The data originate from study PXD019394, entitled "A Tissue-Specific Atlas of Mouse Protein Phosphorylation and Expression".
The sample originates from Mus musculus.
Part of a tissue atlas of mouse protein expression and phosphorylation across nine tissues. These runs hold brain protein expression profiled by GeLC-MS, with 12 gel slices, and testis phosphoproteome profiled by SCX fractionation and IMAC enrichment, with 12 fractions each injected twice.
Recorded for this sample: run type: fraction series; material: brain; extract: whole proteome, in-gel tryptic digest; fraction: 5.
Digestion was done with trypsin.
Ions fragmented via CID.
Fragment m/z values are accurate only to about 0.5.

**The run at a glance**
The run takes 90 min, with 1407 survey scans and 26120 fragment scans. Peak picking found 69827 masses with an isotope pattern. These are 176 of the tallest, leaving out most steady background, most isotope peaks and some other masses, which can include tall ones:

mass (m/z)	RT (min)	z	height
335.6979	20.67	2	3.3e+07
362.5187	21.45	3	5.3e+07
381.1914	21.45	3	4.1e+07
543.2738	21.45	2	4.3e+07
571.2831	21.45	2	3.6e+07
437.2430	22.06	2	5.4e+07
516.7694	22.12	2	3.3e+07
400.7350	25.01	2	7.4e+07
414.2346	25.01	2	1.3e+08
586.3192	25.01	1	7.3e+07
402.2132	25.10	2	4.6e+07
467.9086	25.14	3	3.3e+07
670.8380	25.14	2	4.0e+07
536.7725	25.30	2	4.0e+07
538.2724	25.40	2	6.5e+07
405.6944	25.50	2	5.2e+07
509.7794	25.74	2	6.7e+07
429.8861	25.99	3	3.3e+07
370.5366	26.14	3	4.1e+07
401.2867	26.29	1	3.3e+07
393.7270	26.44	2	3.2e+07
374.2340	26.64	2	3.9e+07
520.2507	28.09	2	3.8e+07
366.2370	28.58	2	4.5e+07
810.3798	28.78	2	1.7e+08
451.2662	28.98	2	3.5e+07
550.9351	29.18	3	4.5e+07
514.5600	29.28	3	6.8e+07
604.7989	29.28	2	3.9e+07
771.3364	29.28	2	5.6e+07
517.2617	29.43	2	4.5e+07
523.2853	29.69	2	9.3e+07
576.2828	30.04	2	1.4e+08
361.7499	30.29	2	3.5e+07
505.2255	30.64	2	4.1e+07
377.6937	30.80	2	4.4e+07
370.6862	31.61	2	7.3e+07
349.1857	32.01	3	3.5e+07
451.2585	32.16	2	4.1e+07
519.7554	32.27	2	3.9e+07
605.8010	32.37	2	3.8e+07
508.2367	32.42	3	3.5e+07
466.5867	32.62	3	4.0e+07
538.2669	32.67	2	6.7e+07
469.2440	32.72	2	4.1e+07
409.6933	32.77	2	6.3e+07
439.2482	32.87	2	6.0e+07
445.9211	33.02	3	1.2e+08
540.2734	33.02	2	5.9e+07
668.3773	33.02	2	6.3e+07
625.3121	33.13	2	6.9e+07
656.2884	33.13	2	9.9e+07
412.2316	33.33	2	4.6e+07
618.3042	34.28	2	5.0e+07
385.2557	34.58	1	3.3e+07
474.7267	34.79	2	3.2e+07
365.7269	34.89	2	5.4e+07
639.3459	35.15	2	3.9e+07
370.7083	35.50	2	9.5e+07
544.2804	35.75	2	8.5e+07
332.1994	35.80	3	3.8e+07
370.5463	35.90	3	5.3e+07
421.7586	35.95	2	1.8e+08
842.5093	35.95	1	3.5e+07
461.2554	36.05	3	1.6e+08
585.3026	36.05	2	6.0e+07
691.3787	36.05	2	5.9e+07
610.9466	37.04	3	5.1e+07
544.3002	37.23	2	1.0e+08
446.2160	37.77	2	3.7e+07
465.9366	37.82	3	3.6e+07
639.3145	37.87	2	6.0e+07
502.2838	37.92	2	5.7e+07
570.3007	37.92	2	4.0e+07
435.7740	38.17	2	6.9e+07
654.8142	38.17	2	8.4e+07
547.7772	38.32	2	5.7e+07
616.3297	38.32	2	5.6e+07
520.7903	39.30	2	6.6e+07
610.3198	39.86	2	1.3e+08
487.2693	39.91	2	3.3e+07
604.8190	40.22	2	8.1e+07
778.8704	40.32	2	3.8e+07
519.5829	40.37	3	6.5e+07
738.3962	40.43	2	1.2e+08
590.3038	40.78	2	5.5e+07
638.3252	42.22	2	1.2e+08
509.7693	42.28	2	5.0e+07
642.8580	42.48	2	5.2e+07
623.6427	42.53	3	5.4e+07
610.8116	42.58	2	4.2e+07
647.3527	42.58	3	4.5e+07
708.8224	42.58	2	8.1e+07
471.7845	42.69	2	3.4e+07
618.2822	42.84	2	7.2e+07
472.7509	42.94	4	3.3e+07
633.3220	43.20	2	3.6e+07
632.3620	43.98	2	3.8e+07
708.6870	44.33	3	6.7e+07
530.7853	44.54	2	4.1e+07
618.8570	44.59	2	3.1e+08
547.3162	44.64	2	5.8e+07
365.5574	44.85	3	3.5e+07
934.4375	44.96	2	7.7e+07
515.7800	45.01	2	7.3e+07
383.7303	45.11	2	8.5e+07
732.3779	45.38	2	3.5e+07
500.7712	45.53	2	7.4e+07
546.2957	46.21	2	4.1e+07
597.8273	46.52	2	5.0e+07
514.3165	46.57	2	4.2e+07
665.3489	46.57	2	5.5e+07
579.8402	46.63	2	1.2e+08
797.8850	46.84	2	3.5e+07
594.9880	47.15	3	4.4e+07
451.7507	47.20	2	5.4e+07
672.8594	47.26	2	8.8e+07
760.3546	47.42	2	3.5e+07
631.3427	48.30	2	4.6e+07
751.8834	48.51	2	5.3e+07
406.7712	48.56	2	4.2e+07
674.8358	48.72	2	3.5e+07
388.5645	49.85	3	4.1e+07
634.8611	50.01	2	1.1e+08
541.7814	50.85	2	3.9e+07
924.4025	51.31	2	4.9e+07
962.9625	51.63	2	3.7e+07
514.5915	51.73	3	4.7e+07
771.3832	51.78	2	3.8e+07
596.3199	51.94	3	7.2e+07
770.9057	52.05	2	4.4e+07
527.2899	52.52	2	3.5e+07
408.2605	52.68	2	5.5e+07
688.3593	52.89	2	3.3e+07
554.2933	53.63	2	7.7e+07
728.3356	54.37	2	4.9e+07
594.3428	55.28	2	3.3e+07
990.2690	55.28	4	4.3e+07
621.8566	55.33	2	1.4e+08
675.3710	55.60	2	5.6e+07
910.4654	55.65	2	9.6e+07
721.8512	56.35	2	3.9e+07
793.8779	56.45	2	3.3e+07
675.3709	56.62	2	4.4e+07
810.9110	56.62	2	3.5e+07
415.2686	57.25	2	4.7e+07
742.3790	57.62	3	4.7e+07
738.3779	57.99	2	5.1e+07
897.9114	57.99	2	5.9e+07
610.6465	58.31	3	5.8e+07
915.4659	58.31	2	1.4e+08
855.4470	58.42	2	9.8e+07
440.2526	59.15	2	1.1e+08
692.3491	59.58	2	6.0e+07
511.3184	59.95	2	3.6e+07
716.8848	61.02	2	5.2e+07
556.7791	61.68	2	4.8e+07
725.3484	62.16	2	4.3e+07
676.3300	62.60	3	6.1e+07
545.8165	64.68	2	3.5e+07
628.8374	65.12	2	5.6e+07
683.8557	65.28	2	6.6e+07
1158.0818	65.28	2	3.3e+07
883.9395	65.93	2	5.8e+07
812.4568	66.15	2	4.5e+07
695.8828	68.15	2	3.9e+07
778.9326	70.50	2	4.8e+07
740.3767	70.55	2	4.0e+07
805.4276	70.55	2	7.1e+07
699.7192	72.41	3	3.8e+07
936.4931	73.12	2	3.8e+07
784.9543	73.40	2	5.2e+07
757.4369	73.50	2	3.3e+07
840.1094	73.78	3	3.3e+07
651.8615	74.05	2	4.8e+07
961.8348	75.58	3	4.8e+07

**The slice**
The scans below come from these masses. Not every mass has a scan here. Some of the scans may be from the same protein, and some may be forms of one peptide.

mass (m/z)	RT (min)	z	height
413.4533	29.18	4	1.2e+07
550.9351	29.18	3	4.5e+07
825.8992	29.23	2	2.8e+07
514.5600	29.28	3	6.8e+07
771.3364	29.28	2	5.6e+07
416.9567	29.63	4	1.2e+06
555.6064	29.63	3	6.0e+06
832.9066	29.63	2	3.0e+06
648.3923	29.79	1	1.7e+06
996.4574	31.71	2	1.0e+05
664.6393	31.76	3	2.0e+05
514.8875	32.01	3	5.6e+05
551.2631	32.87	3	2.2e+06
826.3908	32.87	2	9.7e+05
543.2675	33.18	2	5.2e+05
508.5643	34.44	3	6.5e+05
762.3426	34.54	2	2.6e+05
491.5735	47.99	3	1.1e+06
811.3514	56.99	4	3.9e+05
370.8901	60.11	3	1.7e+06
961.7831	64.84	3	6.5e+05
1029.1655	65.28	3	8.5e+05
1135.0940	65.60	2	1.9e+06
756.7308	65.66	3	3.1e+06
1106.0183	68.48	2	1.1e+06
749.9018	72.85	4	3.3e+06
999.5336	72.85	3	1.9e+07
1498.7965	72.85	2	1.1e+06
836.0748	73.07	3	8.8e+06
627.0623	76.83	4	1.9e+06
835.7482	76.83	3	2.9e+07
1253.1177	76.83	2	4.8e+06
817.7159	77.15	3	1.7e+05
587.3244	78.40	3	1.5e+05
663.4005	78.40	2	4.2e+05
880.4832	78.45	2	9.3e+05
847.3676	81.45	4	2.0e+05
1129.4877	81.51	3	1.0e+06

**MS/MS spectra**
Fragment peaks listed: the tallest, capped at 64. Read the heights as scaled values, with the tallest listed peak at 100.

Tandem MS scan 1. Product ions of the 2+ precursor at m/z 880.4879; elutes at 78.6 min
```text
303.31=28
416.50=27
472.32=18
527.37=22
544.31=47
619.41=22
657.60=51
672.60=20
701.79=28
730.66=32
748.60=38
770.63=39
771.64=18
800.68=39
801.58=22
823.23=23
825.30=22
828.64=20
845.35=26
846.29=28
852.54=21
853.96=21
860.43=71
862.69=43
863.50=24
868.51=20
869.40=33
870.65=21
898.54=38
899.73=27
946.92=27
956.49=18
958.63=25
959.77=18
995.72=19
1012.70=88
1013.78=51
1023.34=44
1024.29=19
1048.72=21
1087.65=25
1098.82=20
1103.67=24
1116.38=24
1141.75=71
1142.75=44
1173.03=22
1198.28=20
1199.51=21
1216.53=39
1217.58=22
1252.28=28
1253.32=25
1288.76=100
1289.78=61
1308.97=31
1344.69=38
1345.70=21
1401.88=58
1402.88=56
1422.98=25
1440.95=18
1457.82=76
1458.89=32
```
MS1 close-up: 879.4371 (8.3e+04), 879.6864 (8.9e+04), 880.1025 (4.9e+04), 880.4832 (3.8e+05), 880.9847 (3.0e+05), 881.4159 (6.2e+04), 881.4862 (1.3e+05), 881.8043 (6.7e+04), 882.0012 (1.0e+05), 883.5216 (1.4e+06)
Peptide call: N(deam)SGVLFENQLLQIGVK (fairly confident)
Protein: AP-2 complex subunit alpha-1 (Ap2a1, P17426)
Explained peaks: y3 at 303.31 | y4 at 416.50 | b5 at 472.32 | y5-17 at 527.37 | y5 at 544.31 | b6 at 619.41 | y6 at 657.60 | y12^2 at 701.79 | b7 at 748.60 | y7 at 770.63 | y7 M+1 at 771.64 | y15^2 at 823.23 | b8-17 at 845.35 | b8 at 862.69 | b8 M+1 at 863.50 | y8 at 898.54 | y8 M+1 at 899.73 | y9-17 at 995.72 | y9 at 1012.70 | y9 M+1 at 1013.78 | b10 at 1103.67 | y10 at 1141.75 | y10 M+1 at 1142.75 | b11-17 at 1199.51 | b11 at 1216.53 | b11 M+1 at 1217.58 | y11 at 1288.76 | y11 M+1 at 1289.78 | b12 at 1344.69 | b12 M+1 at 1345.70 | y12 at 1401.88 | y12 M+1 at 1402.88 | b13-17 at 1440.95 | b13 at 1457.82 | b13 M+1 at 1458.89

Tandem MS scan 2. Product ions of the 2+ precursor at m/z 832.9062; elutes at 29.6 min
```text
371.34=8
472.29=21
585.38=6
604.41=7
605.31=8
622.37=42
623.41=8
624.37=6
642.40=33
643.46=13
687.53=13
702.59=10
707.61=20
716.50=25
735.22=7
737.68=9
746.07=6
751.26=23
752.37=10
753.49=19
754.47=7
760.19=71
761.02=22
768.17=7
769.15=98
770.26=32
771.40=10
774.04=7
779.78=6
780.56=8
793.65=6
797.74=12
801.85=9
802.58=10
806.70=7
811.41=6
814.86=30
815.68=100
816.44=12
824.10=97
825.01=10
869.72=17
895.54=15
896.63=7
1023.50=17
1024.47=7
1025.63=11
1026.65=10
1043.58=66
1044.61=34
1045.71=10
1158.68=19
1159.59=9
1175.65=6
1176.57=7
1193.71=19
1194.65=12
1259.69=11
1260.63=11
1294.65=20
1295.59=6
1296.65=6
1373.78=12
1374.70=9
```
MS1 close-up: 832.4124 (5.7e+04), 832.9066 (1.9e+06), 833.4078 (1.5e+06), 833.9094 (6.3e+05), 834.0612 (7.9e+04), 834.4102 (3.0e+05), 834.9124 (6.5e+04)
Peptide call: KYNTDC(pam)VQGLTHSK (fairly confident)
Protein: Sodium/potassium-transporting ATPase subunit alpha-3 (Atp1a3, Q6PIC6)
Explained peaks: y3 at 371.34 | y4 at 472.29 | y5 at 585.38 | b5-18 at 604.41 | b5-17 at 605.31 | b5 at 622.37 | b5 M+1 at 623.41 | y6 at 642.40 | y6 M+1 at 643.46 | y12^2 at 687.53 | b12^2 at 716.50 | b13^2 or y13-18^2 at 760.19 | y13^2 at 769.15 | precursor-18^2 at 824.10 | b7 at 895.54 | b7 M+1 at 896.63 | b8 at 1023.50 | b8 M+1 at 1024.47 | y9 at 1043.58 | y9 M+1 at 1044.61 | y10 at 1158.68 | y10 M+1 at 1159.59 | b10-18 at 1175.65 | b10-17 at 1176.57 | b10 at 1193.71 | b10 M+1 at 1194.65 | y11 at 1259.69 | y11 M+1 at 1260.63 | b11 at 1294.65 | b11 M+1 at 1295.59 | y12 at 1373.78 | y12 M+1 at 1374.70

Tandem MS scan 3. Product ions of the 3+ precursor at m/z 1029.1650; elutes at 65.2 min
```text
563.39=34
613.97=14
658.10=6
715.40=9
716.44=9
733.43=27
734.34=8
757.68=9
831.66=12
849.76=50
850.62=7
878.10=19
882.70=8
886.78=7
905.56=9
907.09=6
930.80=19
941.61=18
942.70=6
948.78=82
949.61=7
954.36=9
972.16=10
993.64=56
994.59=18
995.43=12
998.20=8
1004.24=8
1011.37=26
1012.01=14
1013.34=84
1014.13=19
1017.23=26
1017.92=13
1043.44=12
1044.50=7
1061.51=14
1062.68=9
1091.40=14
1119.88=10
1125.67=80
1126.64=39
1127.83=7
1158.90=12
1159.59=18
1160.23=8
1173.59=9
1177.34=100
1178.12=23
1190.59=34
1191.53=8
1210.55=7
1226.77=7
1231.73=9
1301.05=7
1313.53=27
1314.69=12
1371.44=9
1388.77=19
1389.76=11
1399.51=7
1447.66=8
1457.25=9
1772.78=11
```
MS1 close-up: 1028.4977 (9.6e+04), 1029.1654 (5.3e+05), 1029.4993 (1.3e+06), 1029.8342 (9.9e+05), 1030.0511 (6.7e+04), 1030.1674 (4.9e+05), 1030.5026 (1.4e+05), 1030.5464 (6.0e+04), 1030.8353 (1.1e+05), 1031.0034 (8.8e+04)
Peptide call: DTSSNDIN(deam)GGVEPTPSTVSTPSPSADLLGLR (leaning)
Protein: AP-2 complex subunit alpha-1 (Ap2a1, P17426), if the peptide is right
Explained peaks: y11^2 at 563.39 | y12^2 at 613.97 | b7-18 at 715.40 | b7 at 733.43 | y15^2 at 757.68 | y17^2 at 849.76 | b18-18^2 at 878.10 | b9 at 905.56 | b19^2 at 930.80 | y9 at 941.61 | y9 M+1 at 942.70 | y19^2 at 948.78 | b20-18^2 at 972.16 | y20-18^2 at 1004.24 | y20^2 at 1013.34 | b11-18 at 1043.44 | b11 at 1061.51 | y22^2 at 1091.40 | y23^2 at 1119.88 | y11 at 1125.67 | y11 M+1 at 1126.64 | b12-17 at 1173.59 | y24^2 at 1177.34 | b12 at 1190.59 | b12 M+1 at 1191.53 | y12 at 1226.77 | b28^2 at 1371.44 | b14 at 1388.77 | b14 M+1 at 1389.76 | b18 at 1772.78

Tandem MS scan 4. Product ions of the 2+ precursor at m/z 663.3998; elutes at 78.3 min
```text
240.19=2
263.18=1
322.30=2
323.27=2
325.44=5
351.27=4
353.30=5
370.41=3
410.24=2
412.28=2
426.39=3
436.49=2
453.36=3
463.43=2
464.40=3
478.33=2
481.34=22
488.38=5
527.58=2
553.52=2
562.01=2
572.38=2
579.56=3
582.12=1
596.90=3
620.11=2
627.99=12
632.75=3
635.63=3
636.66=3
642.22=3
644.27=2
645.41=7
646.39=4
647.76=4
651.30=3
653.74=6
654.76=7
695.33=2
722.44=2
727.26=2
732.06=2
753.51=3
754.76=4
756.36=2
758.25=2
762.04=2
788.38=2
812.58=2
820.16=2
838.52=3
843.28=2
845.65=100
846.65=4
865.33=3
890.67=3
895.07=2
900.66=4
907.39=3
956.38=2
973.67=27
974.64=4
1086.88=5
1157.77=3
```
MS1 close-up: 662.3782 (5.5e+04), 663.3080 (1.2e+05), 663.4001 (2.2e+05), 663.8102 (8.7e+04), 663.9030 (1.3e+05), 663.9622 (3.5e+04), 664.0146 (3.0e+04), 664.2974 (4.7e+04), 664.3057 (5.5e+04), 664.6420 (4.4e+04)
Peptide call: APALQPLFSLIR (confident)
Protein: Consortin (Cnst, Q8CBC4)
Explained peaks: b3 at 240.19 | b4 at 353.30 | a5 at 453.36 | b5-18 at 463.43 | b5-17 at 464.40 | b5 at 481.34 | y4 at 488.38 | y10^2 at 579.56 | y11^2 at 627.99 | b8 at 838.52 | y7 at 845.65 | y7 M+1 at 846.65 | y8 at 973.67 | y8 M+1 at 974.64 | y9 at 1086.88 | y10 at 1157.77

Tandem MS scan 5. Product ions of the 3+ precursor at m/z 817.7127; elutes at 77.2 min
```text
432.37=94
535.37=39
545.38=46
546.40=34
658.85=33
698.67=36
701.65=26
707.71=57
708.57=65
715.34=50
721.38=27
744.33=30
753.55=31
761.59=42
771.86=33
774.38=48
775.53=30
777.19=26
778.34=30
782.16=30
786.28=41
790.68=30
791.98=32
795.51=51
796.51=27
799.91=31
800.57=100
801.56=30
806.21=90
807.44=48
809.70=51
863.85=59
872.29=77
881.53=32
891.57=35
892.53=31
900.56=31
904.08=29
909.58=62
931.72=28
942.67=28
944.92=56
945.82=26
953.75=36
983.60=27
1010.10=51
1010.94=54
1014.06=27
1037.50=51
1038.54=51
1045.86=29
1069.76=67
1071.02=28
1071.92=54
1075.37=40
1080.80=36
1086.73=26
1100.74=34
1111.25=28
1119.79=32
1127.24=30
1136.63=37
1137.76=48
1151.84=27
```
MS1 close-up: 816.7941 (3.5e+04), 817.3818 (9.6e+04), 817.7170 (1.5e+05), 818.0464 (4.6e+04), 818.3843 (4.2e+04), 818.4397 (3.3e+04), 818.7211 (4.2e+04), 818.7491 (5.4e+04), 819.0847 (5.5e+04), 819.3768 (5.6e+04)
Peptide call: YQDTN(deam)MQGVVYELNSYIEQR (doubtful); else YQDTNMQ(deam)GVVYELNSYIEQR (doubtful); else YQ(deam)DTNMQGVVYELNSYIEQR (doubtful); else YQDTNMQGVVYELNSYIEQR with an M+1 precursor (doubtful)
Protein: cAMP and cAMP-inhibited cGMP 3',5'-cyclic phosphodiesterase 10A (Pde10a, Q8CA95), if the peptide is right
Explained peaks, taking the likeliest candidate: y3 at 432.37 | y4 at 545.38 | y11^2 at 707.71 | y5 at 708.57 | b12^2 at 715.34 | y6 at 795.51 | y6 M+1 at 796.51 | y7 at 909.58 | y17-18^2 at 1014.06 | b18^2 at 1075.37 | y18^2 at 1080.80 | y9 at 1151.84

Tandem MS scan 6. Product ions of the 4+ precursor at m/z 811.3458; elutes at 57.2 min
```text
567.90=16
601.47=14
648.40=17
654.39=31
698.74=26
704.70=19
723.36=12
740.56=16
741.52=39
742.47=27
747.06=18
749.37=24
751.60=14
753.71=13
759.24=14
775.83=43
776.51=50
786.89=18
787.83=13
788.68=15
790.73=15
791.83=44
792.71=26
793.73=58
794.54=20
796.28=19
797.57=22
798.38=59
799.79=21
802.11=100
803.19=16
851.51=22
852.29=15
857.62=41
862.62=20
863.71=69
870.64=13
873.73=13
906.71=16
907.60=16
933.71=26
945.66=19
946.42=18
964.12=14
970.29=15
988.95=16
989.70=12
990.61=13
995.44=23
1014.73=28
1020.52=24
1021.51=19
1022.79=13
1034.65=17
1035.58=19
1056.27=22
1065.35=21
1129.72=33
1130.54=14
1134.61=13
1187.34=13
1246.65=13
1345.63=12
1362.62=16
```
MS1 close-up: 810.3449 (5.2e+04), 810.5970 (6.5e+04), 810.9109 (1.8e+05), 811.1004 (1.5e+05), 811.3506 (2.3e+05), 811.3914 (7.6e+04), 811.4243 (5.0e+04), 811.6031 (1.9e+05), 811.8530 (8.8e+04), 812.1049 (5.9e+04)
Peptide call: MTVAHMWFDN(deam)QIHEADTTEDQSGTSFDK (tentative); else MTVAHMWFDNQ(deam)IHEADTTEDQSGTSFDK (doubtful)
Protein: Sodium/potassium-transporting ATPase subunit alpha-3 (Atp1a3, Q6PIC6), if the peptide is right
Explained peaks, taking the likeliest candidate: y6 at 654.39 | y7 at 741.52 | y14^2 at 751.60 | y8-18 at 851.51 | b7 at 857.62 | b11-17 at 1345.63 | b11 at 1362.62

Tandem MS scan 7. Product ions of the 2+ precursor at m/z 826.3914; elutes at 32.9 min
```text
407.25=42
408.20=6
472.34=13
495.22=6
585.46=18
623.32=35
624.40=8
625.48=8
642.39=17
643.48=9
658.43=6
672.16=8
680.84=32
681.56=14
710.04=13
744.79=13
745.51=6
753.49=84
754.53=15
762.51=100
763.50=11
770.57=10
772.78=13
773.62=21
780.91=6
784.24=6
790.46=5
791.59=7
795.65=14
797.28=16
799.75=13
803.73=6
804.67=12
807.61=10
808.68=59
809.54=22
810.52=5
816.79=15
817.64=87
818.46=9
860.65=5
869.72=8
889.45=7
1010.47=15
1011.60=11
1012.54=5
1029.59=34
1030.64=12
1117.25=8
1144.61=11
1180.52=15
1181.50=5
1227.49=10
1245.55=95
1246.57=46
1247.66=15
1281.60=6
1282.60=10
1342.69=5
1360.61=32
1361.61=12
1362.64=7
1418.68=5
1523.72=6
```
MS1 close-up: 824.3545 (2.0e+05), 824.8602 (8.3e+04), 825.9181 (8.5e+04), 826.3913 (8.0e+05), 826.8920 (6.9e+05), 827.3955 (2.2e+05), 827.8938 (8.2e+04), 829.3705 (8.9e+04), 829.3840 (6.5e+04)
Relative to scan 2, the neutral mass is about 13.03 Da lighter. The peaks in common include scan 2's y4, y5 and y6. Shifted by that mass, divided by the ion's charge: that scan's b8 to 1010.47, b10 to 1180.52, b11 to 1281.60, b12^2 to 710.04, y12 to 1360.61.
Peptide call: KYN(deam)TDC(cam)VQGLTHSK (confident)
Protein: Sodium/potassium-transporting ATPase subunit alpha-3 (Atp1a3, Q6PIC6)
Explained peaks: b3 at 407.25 | b3 M+1 at 408.20 | y4 at 472.34 | y5 at 585.46 | b5 at 623.32 | y6 at 642.39 | y6 M+1 at 643.48 | y12^2 at 680.84 | b12^2 at 710.04 | b13^2 or y13-18^2 at 753.49 | y13^2 at 762.51 | y7 at 770.57 | precursor-18^2 at 817.64 | b8 at 1010.47 | b8 M+1 at 1011.60 | y9 at 1029.59 | y9 M+1 at 1030.64 | y10 at 1144.61 | b10 at 1180.52 | b10 M+1 at 1181.50 | y11 at 1245.55 | y11 M+1 at 1246.57 | b11 at 1281.60 | y12-18 at 1342.69 | y12 at 1360.61 | y12 M+1 at 1361.61 | b12 at 1418.68 | y13 at 1523.72

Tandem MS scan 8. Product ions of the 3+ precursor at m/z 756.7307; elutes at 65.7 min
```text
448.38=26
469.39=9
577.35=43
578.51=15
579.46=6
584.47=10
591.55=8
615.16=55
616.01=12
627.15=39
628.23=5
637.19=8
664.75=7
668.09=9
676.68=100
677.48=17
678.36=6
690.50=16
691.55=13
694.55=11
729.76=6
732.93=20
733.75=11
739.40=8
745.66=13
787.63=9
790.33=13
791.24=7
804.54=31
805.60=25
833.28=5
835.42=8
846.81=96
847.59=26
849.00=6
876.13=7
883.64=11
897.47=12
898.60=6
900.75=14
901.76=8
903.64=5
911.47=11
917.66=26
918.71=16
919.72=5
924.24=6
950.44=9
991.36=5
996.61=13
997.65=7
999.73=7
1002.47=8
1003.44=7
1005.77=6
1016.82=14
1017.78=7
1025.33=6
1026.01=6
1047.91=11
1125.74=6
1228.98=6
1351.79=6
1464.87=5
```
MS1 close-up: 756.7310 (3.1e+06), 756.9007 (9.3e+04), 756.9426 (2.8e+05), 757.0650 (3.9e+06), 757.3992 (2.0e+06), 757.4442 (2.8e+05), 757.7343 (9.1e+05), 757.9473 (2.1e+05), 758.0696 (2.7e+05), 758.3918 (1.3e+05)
Peptide call: VAAQVDGGAQVQQVLNIEC(cam)LR (confident)
Protein: AP-2 complex subunit alpha-1 (Ap2a1, P17426)
Explained peaks: y3 at 448.38 | b5 at 469.39 | y4 at 577.35 | y4 M+1 at 578.51 | b6 at 584.47 | b13^2 at 627.15 | y10^2 at 637.19 | b14^2 at 676.68 | y5 at 690.50 | b15^2 at 732.93 | b16^2 at 790.33 | y6 at 804.54 | b17^2 at 846.81 | b10 at 897.47 | b10 M+1 at 898.60 | y16^2 at 900.75 | b18^2 at 911.47 | y7 at 917.66 | y7 M+1 at 918.71 | y17^2 at 950.44 | b19^2 at 991.36 | b11 at 996.61 | b11 M+1 at 997.65 | y8-17 at 999.73 | y8 at 1016.82 | y8 M+1 at 1017.78 | b20^2 at 1047.91 | b14 at 1351.79 | b15 at 1464.87

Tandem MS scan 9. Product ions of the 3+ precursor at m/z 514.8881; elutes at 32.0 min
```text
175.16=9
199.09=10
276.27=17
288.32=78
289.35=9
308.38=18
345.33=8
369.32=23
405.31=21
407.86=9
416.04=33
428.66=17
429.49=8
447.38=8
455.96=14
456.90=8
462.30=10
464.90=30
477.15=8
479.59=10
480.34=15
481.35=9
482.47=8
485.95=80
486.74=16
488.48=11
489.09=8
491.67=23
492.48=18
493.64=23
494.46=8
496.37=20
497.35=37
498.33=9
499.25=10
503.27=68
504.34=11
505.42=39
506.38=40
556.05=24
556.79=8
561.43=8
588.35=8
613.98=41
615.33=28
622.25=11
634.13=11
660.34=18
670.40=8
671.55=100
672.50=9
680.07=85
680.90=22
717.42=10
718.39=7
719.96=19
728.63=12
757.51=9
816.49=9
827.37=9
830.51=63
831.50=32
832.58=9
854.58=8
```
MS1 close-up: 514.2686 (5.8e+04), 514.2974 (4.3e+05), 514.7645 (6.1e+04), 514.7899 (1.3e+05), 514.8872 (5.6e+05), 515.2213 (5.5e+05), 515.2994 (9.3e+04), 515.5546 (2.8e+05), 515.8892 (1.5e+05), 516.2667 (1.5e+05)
Peptide call: SPDC(cam)THDN(deam)PLETR (fairly confident)
Protein: Sodium/potassium-transporting ATPase subunit alpha-3 (Atp1a3, Q6PIC6)
Explained peaks: y1 at 175.16 | y2 at 276.27 | y5^2 at 308.38 | y3 at 405.31 | b8^2 at 464.90 | y12^3 at 485.95 | y8^2 at 491.67 | y5 at 615.33 | y10^2 at 622.25 | y11^2 at 680.07 | y12^2 at 728.63

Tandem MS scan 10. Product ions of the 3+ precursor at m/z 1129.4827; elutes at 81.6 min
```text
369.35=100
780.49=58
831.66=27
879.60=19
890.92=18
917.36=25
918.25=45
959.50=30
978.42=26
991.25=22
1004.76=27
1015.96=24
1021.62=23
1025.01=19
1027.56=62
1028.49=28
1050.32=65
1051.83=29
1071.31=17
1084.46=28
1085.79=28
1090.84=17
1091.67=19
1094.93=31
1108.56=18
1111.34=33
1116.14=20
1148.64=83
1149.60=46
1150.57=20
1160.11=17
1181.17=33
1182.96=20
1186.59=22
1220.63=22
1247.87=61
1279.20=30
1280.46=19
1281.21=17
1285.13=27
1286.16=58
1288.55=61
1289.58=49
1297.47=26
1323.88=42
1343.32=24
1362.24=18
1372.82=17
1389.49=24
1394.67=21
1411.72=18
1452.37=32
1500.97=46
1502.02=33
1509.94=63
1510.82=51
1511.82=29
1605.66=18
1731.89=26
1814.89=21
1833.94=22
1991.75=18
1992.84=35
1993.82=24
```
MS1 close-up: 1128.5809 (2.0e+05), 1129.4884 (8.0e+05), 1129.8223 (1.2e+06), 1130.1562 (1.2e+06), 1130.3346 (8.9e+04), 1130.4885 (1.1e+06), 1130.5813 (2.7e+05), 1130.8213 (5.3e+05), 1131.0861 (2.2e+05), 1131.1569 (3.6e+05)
Peptide call: GFAFDC(cam)DDVNFTTDNLC(cam)FVGLM(ox)SM(ox)IDPPR (fairly confident)
Protein: Sodium/potassium-transporting ATPase subunit alpha-3 (Atp1a3, Q6PIC6)
Explained peaks: y3 at 369.35 | y7 at 831.66 | b16^2 at 917.36 | y8 at 978.42 | b9 at 1027.56 | b9 M+1 at 1028.49 | y18^2 at 1050.32 | y9 at 1091.67 | b19-18^2 at 1111.34 | y10 at 1148.64 | y10 M+1 at 1149.60 | y11 at 1247.87 | b11 at 1288.55 | b11 M+1 at 1289.58 | b12 at 1389.49 | y12 at 1394.67 | b25^2 at 1452.37 | b26-18^2 at 1500.97 | b26^2 at 1509.94 | b14 at 1605.66 | b16-18 at 1814.89 | b17 at 1992.84 | b17 M+1 at 1993.82

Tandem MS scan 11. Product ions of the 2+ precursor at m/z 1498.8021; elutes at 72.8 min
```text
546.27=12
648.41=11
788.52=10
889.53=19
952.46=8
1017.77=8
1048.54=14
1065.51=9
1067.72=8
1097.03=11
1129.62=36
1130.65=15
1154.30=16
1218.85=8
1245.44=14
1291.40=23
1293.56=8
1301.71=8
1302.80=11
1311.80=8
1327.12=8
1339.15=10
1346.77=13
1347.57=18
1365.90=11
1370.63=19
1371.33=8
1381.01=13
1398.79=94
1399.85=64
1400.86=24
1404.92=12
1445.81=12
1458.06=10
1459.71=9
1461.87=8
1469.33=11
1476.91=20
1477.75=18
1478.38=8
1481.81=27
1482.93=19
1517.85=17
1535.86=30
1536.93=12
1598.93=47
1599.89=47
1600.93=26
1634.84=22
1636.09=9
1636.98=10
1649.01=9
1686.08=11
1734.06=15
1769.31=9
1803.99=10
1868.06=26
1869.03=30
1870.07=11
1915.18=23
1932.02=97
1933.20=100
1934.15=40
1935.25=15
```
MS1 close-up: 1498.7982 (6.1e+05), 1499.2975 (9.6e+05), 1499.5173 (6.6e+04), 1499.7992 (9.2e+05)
Peptide call: TSVQFQNFLPTVVHPGDLQTQLAVQTK (fairly confident)
Protein: AP-2 complex subunit alpha-1 (Ap2a1, P17426)
Explained peaks: y5 or b5-17 at 546.27 | b7-17 at 788.52 | b8 at 952.46 | b9-17 at 1048.54 | b9 at 1065.51 | y10 at 1129.62 | y10 M+1 at 1130.65 | y23^2 at 1291.40 | y12 at 1301.71 | y13 at 1398.79 | y13 M+1 at 1399.85 | y25^2 at 1404.92 | b13 at 1461.87 | y14-18 at 1517.85 | y14 at 1535.86 | y14 M+1 at 1536.93 | b14 at 1598.93 | b14 M+1 at 1599.89 | y15 at 1634.84 | y16 at 1734.06 | b17 at 1868.06 | b17 M+1 at 1869.03 | y18 at 1932.02 | y18 M+1 at 1933.20

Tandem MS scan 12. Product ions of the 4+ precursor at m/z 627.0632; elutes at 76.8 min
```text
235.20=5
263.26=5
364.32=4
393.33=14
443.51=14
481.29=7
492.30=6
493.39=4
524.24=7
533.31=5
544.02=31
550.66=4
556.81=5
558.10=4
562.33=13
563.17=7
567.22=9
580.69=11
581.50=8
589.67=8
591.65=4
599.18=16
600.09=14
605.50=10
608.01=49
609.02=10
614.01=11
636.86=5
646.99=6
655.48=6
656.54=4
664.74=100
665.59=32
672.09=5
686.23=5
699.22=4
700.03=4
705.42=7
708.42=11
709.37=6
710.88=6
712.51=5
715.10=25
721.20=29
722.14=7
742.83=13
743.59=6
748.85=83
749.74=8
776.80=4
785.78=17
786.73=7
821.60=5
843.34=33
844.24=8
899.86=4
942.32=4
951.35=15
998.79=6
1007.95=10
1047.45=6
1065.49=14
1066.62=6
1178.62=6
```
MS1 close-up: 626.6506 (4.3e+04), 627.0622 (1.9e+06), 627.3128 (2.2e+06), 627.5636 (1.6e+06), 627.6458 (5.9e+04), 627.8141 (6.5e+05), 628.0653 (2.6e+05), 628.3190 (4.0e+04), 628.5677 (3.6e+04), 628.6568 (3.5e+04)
Peptide call: DFTSEQIDEILQNHTEIVFAR (confident)
Protein: Sodium/potassium-transporting ATPase subunit alpha-3 (Atp1a3, Q6PIC6)
Explained peaks: a2 at 235.20 | b2 at 263.26 | b3 at 364.32 | y3 at 393.33 | y11^3 at 443.51 | y4 at 492.30 | y9^2 at 544.02 | b5-18 at 562.33 | b5-18 M+1 at 563.17 | b10^2 at 589.67 | y5 at 605.50 | y10^2 at 608.01 | y11-18^2 at 655.48 | y11^2 at 664.74 | b6 at 708.42 | b6 M+1 at 709.37 | y18^3 at 715.10 | y12^2 at 721.20 | y19-18^3 or y19-17^3 at 742.83 | y19^3 at 748.85 | y13^2 at 785.78 | b7 at 821.60 | y14^2 at 843.34 | b16^2 at 951.35 | b17^2 at 1007.95 | b9-18 at 1047.45 | b9 at 1065.49 | b9 M+1 at 1066.62 | b10 at 1178.62

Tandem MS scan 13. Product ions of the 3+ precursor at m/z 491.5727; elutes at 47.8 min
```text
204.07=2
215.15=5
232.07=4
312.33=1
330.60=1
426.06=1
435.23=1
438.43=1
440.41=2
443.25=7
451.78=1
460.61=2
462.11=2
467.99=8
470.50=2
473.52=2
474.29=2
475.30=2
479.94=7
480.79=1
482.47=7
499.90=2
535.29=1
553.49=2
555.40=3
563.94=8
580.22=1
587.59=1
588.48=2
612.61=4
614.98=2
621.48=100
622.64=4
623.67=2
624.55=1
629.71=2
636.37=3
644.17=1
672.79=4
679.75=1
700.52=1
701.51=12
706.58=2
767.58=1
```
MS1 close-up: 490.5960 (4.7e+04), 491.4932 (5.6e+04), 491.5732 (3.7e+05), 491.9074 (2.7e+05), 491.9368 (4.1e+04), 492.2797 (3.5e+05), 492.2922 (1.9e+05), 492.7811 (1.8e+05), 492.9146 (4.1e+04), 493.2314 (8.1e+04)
Peptide call: AC(cam)N(deam)QLGQFLQHR (leaning); else AC(cam)NQ(deam)LGQFLQHR (doubtful)
Protein: AP-2 complex subunit alpha-1 (Ap2a1, P17426) (or a close relative)
Explained peaks, taking the likeliest candidate: b2 at 232.07 | y3 at 440.41 | b4 at 475.30 | y8^2 at 499.90 | y4 at 553.49 | y9^2 at 563.94 | b5 at 588.48 | y10^2 at 621.48 | y11^2 at 701.51

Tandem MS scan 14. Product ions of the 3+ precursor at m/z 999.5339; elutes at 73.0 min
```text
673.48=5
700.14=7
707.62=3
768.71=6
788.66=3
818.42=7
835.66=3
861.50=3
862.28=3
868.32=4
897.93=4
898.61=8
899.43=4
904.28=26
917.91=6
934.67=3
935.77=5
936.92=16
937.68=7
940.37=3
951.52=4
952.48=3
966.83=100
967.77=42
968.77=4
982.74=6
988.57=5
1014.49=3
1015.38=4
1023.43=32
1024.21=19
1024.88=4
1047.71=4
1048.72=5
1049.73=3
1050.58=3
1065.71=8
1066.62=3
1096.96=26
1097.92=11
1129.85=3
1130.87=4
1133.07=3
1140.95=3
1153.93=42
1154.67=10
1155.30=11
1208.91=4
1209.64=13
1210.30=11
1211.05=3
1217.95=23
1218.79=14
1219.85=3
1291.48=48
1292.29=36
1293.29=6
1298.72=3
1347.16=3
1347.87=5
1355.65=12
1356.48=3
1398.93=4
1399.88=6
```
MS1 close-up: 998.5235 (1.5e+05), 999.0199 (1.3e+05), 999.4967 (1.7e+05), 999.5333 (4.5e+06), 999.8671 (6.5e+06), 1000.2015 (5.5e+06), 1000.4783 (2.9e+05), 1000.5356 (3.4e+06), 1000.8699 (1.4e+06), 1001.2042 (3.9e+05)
Peptide call: TSVQFQNFLPTVVHPGDLQTQLAVQTK (fairly confident)
Protein: AP-2 complex subunit alpha-1 (Ap2a1, P17426)
Explained peaks: y25^3 at 936.92 | y18^2 at 966.83 | y19^2 at 1023.43 | y21^2 at 1153.93 | y22^2 at 1217.95 | y23^2 at 1291.48 | y24^2 at 1355.65

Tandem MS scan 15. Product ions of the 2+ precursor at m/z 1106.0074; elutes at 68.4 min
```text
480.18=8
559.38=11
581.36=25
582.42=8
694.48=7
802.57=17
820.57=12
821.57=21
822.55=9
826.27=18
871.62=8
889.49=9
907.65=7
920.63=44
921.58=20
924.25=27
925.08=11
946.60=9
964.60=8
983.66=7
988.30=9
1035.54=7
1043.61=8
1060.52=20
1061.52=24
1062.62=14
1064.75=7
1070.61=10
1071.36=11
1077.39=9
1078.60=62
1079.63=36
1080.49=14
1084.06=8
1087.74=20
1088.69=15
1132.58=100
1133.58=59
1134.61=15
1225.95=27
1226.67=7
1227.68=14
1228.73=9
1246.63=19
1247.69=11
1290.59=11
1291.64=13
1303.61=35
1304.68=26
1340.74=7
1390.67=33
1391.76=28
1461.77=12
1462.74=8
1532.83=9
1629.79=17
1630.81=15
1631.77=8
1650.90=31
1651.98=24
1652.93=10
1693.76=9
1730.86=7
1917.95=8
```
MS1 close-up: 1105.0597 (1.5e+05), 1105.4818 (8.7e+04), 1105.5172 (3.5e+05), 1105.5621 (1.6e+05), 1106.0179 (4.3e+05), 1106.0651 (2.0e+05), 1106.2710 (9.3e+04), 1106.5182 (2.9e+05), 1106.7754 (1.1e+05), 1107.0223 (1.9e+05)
Peptide call: TATMLC(cam)AASGNPDPEITWFK with an M+1 precursor (leaning); else TATMLC(cam)AASGN(deam)PDPEITWFK (doubtful)
Protein: Receptor-type tyrosine-protein phosphatase delta (Ptprd, Q64487) (or a close relative)
Explained peaks, taking the likeliest candidate: y3 at 480.18 | y4 at 581.36 | y4 M+1 at 582.42 | y5 at 694.48 | b8 at 820.57 | b9-18 at 889.49 | y7 at 920.63 | y7 M+1 at 921.58 | b10 at 964.60 | y8 at 1035.54 | b11-18 at 1060.52 | b11-17 at 1061.52 | b11-17 M+1 at 1062.62 | b11 at 1078.60 | b11 M+1 at 1079.63 | y9 at 1132.58 | y9 M+1 at 1133.58 | y10 at 1246.63 | y10 M+1 at 1247.69 | b13 at 1290.59 | y11 at 1303.61 | y11 M+1 at 1304.68 | y12 at 1390.67 | y12 M+1 at 1391.76 | y13 at 1461.77 | y13 M+1 at 1462.74 | y14 at 1532.83 | b16 at 1629.79 | b16 M+1 at 1630.81 | b17 at 1730.86

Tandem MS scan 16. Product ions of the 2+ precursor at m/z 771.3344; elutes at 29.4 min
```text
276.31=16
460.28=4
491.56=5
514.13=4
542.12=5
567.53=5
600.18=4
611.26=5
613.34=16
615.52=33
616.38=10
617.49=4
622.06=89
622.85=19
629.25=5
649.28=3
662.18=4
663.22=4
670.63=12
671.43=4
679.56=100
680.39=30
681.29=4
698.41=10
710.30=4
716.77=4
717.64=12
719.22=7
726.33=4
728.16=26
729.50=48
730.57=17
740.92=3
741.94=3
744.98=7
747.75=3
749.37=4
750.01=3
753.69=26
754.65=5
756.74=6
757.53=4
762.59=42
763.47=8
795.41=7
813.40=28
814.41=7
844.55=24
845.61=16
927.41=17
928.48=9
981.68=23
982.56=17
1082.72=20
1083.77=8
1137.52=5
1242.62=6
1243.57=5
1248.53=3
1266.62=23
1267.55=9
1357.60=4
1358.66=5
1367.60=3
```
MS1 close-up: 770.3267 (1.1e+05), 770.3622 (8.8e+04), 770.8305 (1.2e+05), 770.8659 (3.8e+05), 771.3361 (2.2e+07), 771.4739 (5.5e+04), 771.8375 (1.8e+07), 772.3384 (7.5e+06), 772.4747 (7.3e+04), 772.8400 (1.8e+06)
Against scan 9, the neutral mass is about 0.99 Da lighter. The peaks in common include scan 9's y2, y5, y8^2, y10^2 and y12^2.
Peptide call: SPDC(cam)THDNPLETR (confident)
Protein: Sodium/potassium-transporting ATPase subunit alpha-3 (Atp1a3, Q6PIC6)
Explained peaks: y2 at 276.31 | b4 at 460.28 | y8^2 at 491.56 | y9^2 at 542.12 | y5 at 615.52 | y5 M+1 at 616.38 | y10^2 at 622.06 | y11-18^2 at 670.63 | y11^2 at 679.56 | b6 at 698.41 | y12^2 at 728.16 | y6 at 729.50 | y6 M+1 at 730.57 | precursor-18^2 at 762.59 | b7-18 at 795.41 | b7 at 813.40 | b7 M+1 at 814.41 | y7 at 844.55 | y7 M+1 at 845.61 | b8 at 927.41 | b8 M+1 at 928.48 | y8 at 981.68 | y8 M+1 at 982.56 | y9 at 1082.72 | y9 M+1 at 1083.77 | b10 at 1137.52 | y10 at 1242.62 | y10 M+1 at 1243.57 | b11-18 at 1248.53 | b11 at 1266.62 | b11 M+1 at 1267.55 | y11 at 1357.60 | b12 at 1367.60

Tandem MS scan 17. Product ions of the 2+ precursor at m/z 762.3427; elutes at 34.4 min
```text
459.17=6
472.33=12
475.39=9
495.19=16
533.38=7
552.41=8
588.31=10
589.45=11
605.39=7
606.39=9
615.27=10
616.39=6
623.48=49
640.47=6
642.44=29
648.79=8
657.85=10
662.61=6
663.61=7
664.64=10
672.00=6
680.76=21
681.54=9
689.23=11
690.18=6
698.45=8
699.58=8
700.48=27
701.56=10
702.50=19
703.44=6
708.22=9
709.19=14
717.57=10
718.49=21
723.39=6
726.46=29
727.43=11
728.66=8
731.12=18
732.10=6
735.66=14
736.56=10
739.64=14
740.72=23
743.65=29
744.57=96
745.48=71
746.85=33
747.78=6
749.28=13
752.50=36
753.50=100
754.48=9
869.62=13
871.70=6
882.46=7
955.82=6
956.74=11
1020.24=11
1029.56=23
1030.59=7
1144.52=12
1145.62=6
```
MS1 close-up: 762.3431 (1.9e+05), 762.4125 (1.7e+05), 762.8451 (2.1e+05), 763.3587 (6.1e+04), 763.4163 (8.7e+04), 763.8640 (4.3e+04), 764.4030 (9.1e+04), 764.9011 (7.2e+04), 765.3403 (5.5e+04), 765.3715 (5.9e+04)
Compared with scan 7, this peptide measures about 128.10 Da lighter. The peaks in common include scan 7's y4, y6, y9 and y10. Moved by the same mass: that scan's b5 to 495.19 (b4 here), b8 to 882.46 (b7 here).
Peptide call: YN(deam)TDC(cam)VQGLTHSK (confident)
Protein: Sodium/potassium-transporting ATPase subunit alpha-3 (Atp1a3, Q6PIC6)
Explained peaks: y4 at 472.33 | b4 at 495.19 | y11^2 at 623.48 | y6 at 642.44 | precursor-18^2 at 753.50 | y8 at 869.62 | b7 at 882.46 | y9 at 1029.56 | y9 M+1 at 1030.59 | y10 at 1144.52 | y10 M+1 at 1145.62

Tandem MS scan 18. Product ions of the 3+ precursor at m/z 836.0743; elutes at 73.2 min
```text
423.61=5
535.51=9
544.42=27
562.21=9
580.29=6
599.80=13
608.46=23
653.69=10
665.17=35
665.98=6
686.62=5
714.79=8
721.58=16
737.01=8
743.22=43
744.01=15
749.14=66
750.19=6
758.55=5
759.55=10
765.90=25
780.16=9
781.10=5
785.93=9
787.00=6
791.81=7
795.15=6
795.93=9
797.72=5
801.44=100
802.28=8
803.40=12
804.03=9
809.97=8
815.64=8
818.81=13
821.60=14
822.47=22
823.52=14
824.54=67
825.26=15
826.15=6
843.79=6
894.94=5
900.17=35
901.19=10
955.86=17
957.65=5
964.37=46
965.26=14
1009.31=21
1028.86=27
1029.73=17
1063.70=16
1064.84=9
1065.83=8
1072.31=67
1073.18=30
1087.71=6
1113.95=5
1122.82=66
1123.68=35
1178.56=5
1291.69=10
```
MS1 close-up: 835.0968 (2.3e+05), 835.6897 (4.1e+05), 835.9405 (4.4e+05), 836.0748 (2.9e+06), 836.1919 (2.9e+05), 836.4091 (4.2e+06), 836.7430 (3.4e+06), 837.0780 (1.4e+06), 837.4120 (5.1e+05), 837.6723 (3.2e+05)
Relative to scan 12, the neutral mass is about 0.98 Da heavier. The peaks in common include scan 12's b10, y9^2, y10^2, y11^2, y12^2, y13^2, y14^2 and y19^3.
Peptide call: DFTSEQIDEILQN(deam)HTEIVFAR (leaning); else DFTSEQIDEILQ(deam)NHTEIVFAR (doubtful)
Protein: Sodium/potassium-transporting ATPase subunit alpha-3 (Atp1a3, Q6PIC6)
Explained peaks, taking the likeliest candidate: y9^2 at 544.42 | b5-18 at 562.21 | b5 at 580.29 | y10^2 at 608.46 | y11^2 at 665.17 | y12^2 at 721.58 | y19^3 at 749.14 | y13^2 at 785.93 | b7-18 at 803.40 | y14^2 at 843.79 | y15^2 at 900.17 | y16^2 at 964.37 | y17^2 at 1028.86 | y18^2 at 1072.31 | y9 at 1087.71 | y19^2 at 1122.82 | b10 at 1178.56 | b11 at 1291.69

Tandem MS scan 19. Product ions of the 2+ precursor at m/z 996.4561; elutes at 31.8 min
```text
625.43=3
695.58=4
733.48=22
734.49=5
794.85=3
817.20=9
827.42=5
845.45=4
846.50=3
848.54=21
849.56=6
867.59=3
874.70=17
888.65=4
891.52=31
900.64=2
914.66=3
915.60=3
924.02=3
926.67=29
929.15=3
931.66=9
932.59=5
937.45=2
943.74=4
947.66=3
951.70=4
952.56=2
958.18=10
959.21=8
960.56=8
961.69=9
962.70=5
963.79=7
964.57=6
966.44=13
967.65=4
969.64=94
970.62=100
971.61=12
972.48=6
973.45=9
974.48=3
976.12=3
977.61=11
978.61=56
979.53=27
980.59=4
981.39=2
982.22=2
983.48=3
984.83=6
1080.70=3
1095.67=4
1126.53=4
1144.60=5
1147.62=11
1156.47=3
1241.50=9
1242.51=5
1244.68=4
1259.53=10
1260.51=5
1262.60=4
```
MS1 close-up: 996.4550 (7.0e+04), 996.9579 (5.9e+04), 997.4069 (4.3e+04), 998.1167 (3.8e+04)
Peptide call: EDDKNQDSVIN(deam)GTEAEVK (confident)
Protein: Striatin (Strn, O55106)
Explained peaks: y7 at 733.48 | y7 M+1 at 734.49 | y15^2 at 817.20 | b7-18 at 827.42 | b7 at 845.45 | b7 M+1 at 846.50 | y8 at 848.54 | y8 M+1 at 849.56 | y16^2 at 874.70 | y9 at 961.69 | y9 M+1 at 962.70 | b10-18 at 1126.53 | b10 at 1144.60 | y11 at 1147.62 | b11-18 at 1241.50 | y12-18 at 1244.68 | b11 at 1259.53 | b11 M+1 at 1260.51 | y12 at 1262.60

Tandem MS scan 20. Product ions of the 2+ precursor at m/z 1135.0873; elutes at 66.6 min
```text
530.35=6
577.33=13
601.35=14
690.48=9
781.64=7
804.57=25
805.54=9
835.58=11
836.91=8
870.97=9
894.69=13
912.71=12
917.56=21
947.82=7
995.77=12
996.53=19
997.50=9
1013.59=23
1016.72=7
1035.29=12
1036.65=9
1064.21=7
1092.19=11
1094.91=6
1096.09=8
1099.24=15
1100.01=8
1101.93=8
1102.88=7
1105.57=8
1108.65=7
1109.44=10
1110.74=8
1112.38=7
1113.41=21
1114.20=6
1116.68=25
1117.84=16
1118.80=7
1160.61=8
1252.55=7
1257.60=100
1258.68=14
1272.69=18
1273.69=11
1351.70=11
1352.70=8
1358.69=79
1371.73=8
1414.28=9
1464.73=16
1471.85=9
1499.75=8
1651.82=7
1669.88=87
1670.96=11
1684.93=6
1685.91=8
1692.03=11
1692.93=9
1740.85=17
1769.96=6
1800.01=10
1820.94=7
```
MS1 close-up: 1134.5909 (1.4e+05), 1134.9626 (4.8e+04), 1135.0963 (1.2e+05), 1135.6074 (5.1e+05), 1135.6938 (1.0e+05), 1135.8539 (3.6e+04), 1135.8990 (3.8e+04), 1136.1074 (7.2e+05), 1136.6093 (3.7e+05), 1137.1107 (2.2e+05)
Peptide call: VAAQVDGGAQVQQVLNIEC(cam)LR with an M+1 precursor (fairly confident)
Protein: AP-2 complex subunit alpha-1 (Ap2a1, P17426)
Explained peaks: y4 at 577.33 | y5 at 690.48 | y6 at 804.57 | y6 M+1 at 805.54 | y7 at 917.56 | b11 at 996.53 | b11 M+1 at 997.50 | y8 at 1016.72 | b13 at 1252.55 | y10 at 1272.69 | y10 M+1 at 1273.69 | b14 at 1351.70 | b14 M+1 at 1352.70 | y11 at 1371.73 | b15 at 1464.73 | y12 at 1499.75 | y15 at 1684.93 | b17 at 1692.03 | b17 M+1 at 1692.93 | y16 at 1800.01 | b18 at 1820.94

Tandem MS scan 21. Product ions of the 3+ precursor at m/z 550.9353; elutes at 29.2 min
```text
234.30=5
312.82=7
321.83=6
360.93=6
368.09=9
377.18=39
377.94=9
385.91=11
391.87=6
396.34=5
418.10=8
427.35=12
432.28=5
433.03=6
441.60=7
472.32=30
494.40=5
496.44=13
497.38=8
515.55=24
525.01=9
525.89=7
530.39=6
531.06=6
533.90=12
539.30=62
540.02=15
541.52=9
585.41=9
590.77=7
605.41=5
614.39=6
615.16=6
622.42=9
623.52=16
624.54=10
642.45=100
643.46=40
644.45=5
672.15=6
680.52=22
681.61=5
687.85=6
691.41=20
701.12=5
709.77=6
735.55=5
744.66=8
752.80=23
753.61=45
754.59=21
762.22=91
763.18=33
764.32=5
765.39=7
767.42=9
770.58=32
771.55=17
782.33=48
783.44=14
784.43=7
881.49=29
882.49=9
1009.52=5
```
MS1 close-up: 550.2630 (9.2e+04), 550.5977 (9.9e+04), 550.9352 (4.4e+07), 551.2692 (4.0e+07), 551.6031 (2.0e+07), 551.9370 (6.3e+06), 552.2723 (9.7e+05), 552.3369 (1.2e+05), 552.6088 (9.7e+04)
Compared with scan 7, the neutral mass is about 0.98 Da lighter. The peaks in common include scan 7's y4, y5, y6, y7, y12^2 and y13^2.
Peptide call: KYNTDC(cam)VQGLTHSK (confident)
Protein: Sodium/potassium-transporting ATPase subunit alpha-3 (Atp1a3, Q6PIC6)
Explained peaks: y2 at 234.30 | y6^2 at 321.83 | y7^2 at 385.91 | b6^2 at 391.87 | b7-18^2 at 432.28 | y4 at 472.32 | y9^2 at 515.55 | b9-18^2 at 525.01 | b9^2 at 533.90 | y5 at 585.41 | b5-17 at 605.41 | y11-18^2 at 614.39 | b5 at 622.42 | y11^2 at 623.52 | y6 at 642.45 | y6 M+1 at 643.46 | y12^2 at 680.52 | b13^2 or y13-18^2 at 752.80 | y13^2 at 762.22 | b6-17 at 765.39 | y7 at 770.58 | y7 M+1 at 771.55 | b6 at 782.33 | b6 M+1 at 783.44 | b7 at 881.49 | b7 M+1 at 882.49 | b8 at 1009.52

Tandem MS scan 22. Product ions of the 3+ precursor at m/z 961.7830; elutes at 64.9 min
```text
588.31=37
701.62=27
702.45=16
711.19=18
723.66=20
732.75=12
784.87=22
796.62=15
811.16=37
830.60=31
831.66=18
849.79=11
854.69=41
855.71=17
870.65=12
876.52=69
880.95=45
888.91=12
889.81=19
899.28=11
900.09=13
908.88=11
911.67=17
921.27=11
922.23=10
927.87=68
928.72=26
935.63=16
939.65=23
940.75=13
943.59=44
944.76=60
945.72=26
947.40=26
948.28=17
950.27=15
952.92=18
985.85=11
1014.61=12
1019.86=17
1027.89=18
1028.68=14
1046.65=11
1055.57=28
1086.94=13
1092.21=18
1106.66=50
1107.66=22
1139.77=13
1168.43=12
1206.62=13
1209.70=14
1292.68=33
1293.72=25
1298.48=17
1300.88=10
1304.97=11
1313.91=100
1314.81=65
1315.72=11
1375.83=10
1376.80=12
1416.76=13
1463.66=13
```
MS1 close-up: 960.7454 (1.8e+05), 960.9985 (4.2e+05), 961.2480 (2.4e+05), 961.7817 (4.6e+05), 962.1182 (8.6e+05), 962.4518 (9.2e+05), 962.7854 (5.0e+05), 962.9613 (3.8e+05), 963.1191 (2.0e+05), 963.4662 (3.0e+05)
Peptide call: EQPLDEEM(ox)KEAFQN(deam)AYLELGGLGER (leaning); else EQPLDEEM(ox)KEAFQ(deam)NAYLELGGLGER (doubtful)
Protein: Sodium/potassium-transporting ATPase subunit alpha-3 (Atp1a3, Q6PIC6), if the peptide is right
Explained peaks, taking the likeliest candidate: y6 at 588.31 | y13^2 at 711.19 | b13^2 at 796.62 | y15-18^2 at 811.16 | y8 at 830.60 | y8 M+1 at 831.66 | y23^3 at 876.52 | y9 at 943.59 | b18^2 at 1092.21 | y10 at 1106.66 | y10 M+1 at 1107.66 | b19-18^2 at 1139.77 | y12 at 1292.68 | y12 M+1 at 1293.72 | y23^2 at 1313.91 | b12 at 1463.66

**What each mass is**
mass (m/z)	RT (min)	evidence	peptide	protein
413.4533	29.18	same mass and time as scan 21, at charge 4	KYNTDC(cam)VQGLTHSK	Atp1a3
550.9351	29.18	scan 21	KYNTDC(cam)VQGLTHSK	Atp1a3
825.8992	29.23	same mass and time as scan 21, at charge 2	KYNTDC(cam)VQGLTHSK	Atp1a3
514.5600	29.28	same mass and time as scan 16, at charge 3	SPDC(cam)THDNPLETR	Atp1a3
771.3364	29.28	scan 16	SPDC(cam)THDNPLETR	Atp1a3
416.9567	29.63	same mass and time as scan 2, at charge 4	KYNTDC(pam)VQGLTHSK	Atp1a3
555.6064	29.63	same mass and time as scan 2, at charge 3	KYNTDC(pam)VQGLTHSK	Atp1a3
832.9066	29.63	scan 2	KYNTDC(pam)VQGLTHSK	Atp1a3
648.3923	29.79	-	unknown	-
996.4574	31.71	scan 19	EDDKNQDSVIN(deam)GTEAEVK	Strn
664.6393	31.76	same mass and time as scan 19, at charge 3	EDDKNQDSVIN(deam)GTEAEVK	Strn
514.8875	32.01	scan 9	SPDC(cam)THDN(deam)PLETR	Atp1a3
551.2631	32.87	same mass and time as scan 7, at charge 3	KYN(deam)TDC(cam)VQGLTHSK	Atp1a3
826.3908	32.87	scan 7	KYN(deam)TDC(cam)VQGLTHSK	Atp1a3
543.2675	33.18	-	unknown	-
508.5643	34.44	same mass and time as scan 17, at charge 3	YN(deam)TDC(cam)VQGLTHSK	Atp1a3
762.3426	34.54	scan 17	YN(deam)TDC(cam)VQGLTHSK	Atp1a3
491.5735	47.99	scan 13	AC(cam)N(deam)QLGQFLQHR (site uncertain)	Ap2a1 (or a close relative)
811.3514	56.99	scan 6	MTVAHMWFDN(deam)QIHEADTTEDQSGTSFDK (only a guess)	Atp1a3, if the peptide is right
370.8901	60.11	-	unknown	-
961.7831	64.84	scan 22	EQPLDEEM(ox)KEAFQN(deam)AYLELGGLGER (uncertain)	Atp1a3, if the peptide is right
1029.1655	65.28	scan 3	DTSSNDIN(deam)GGVEPTPSTVSTPSPSADLLGLR (uncertain)	Ap2a1, if the peptide is right
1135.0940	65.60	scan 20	VAAQVDGGAQVQQVLNIEC(cam)LR with an M+1 precursor	Ap2a1
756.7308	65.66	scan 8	VAAQVDGGAQVQQVLNIEC(cam)LR	Ap2a1
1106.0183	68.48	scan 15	TATMLC(cam)AASGNPDPEITWFK with an M+1 precursor (uncertain)	Ptprd (or a close relative)
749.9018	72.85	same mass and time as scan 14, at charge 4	TSVQFQNFLPTVVHPGDLQTQLAVQTK	Ap2a1
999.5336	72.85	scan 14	TSVQFQNFLPTVVHPGDLQTQLAVQTK	Ap2a1
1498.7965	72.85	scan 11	TSVQFQNFLPTVVHPGDLQTQLAVQTK	Ap2a1
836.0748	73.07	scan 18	DFTSEQIDEILQN(deam)HTEIVFAR (site uncertain)	Atp1a3
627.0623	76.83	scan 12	DFTSEQIDEILQNHTEIVFAR	Atp1a3
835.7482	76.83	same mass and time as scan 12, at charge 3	DFTSEQIDEILQNHTEIVFAR	Atp1a3
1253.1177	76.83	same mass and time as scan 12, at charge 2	DFTSEQIDEILQNHTEIVFAR	Atp1a3
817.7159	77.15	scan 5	YQDTN(deam)MQGVVYELNSYIEQR (only a guess)	Pde10a, if the peptide is right
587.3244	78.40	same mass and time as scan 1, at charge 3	N(deam)SGVLFENQLLQIGVK	Ap2a1
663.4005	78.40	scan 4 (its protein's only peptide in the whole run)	APALQPLFSLIR	Cnst (rests on one peptide)
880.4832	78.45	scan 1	N(deam)SGVLFENQLLQIGVK	Ap2a1
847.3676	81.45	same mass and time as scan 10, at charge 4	GFAFDC(cam)DDVNFTTDNLC(cam)FVGLM(ox)SM(ox)IDPPR	Atp1a3
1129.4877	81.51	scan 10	GFAFDC(cam)DDVNFTTDNLC(cam)FVGLM(ox)SM(ox)IDPPR	Atp1a3

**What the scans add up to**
- Scans 1, 8, 11, 13, 14 and 20: 4 peptides of AP-2 complex subunit alpha-1 (Ap2a1, P17426). These scans cover residues 330-341, 751-766, 784-810 and 812-832 of its 977 residues. 1 of the peptides could also come from a close relative. Scan 3 may belong here too.
- Scans 2, 7, 9, 10, 12, 16, 17, 18 and 21: 5 peptides of Sodium/potassium-transporting ATPase subunit alpha-3 (Atp1a3, Q6PIC6). These scans cover residues 44-57, 218-230, 558-586 and 662-682 of its 1013 residues. Scans 6 and 22 may belong here too.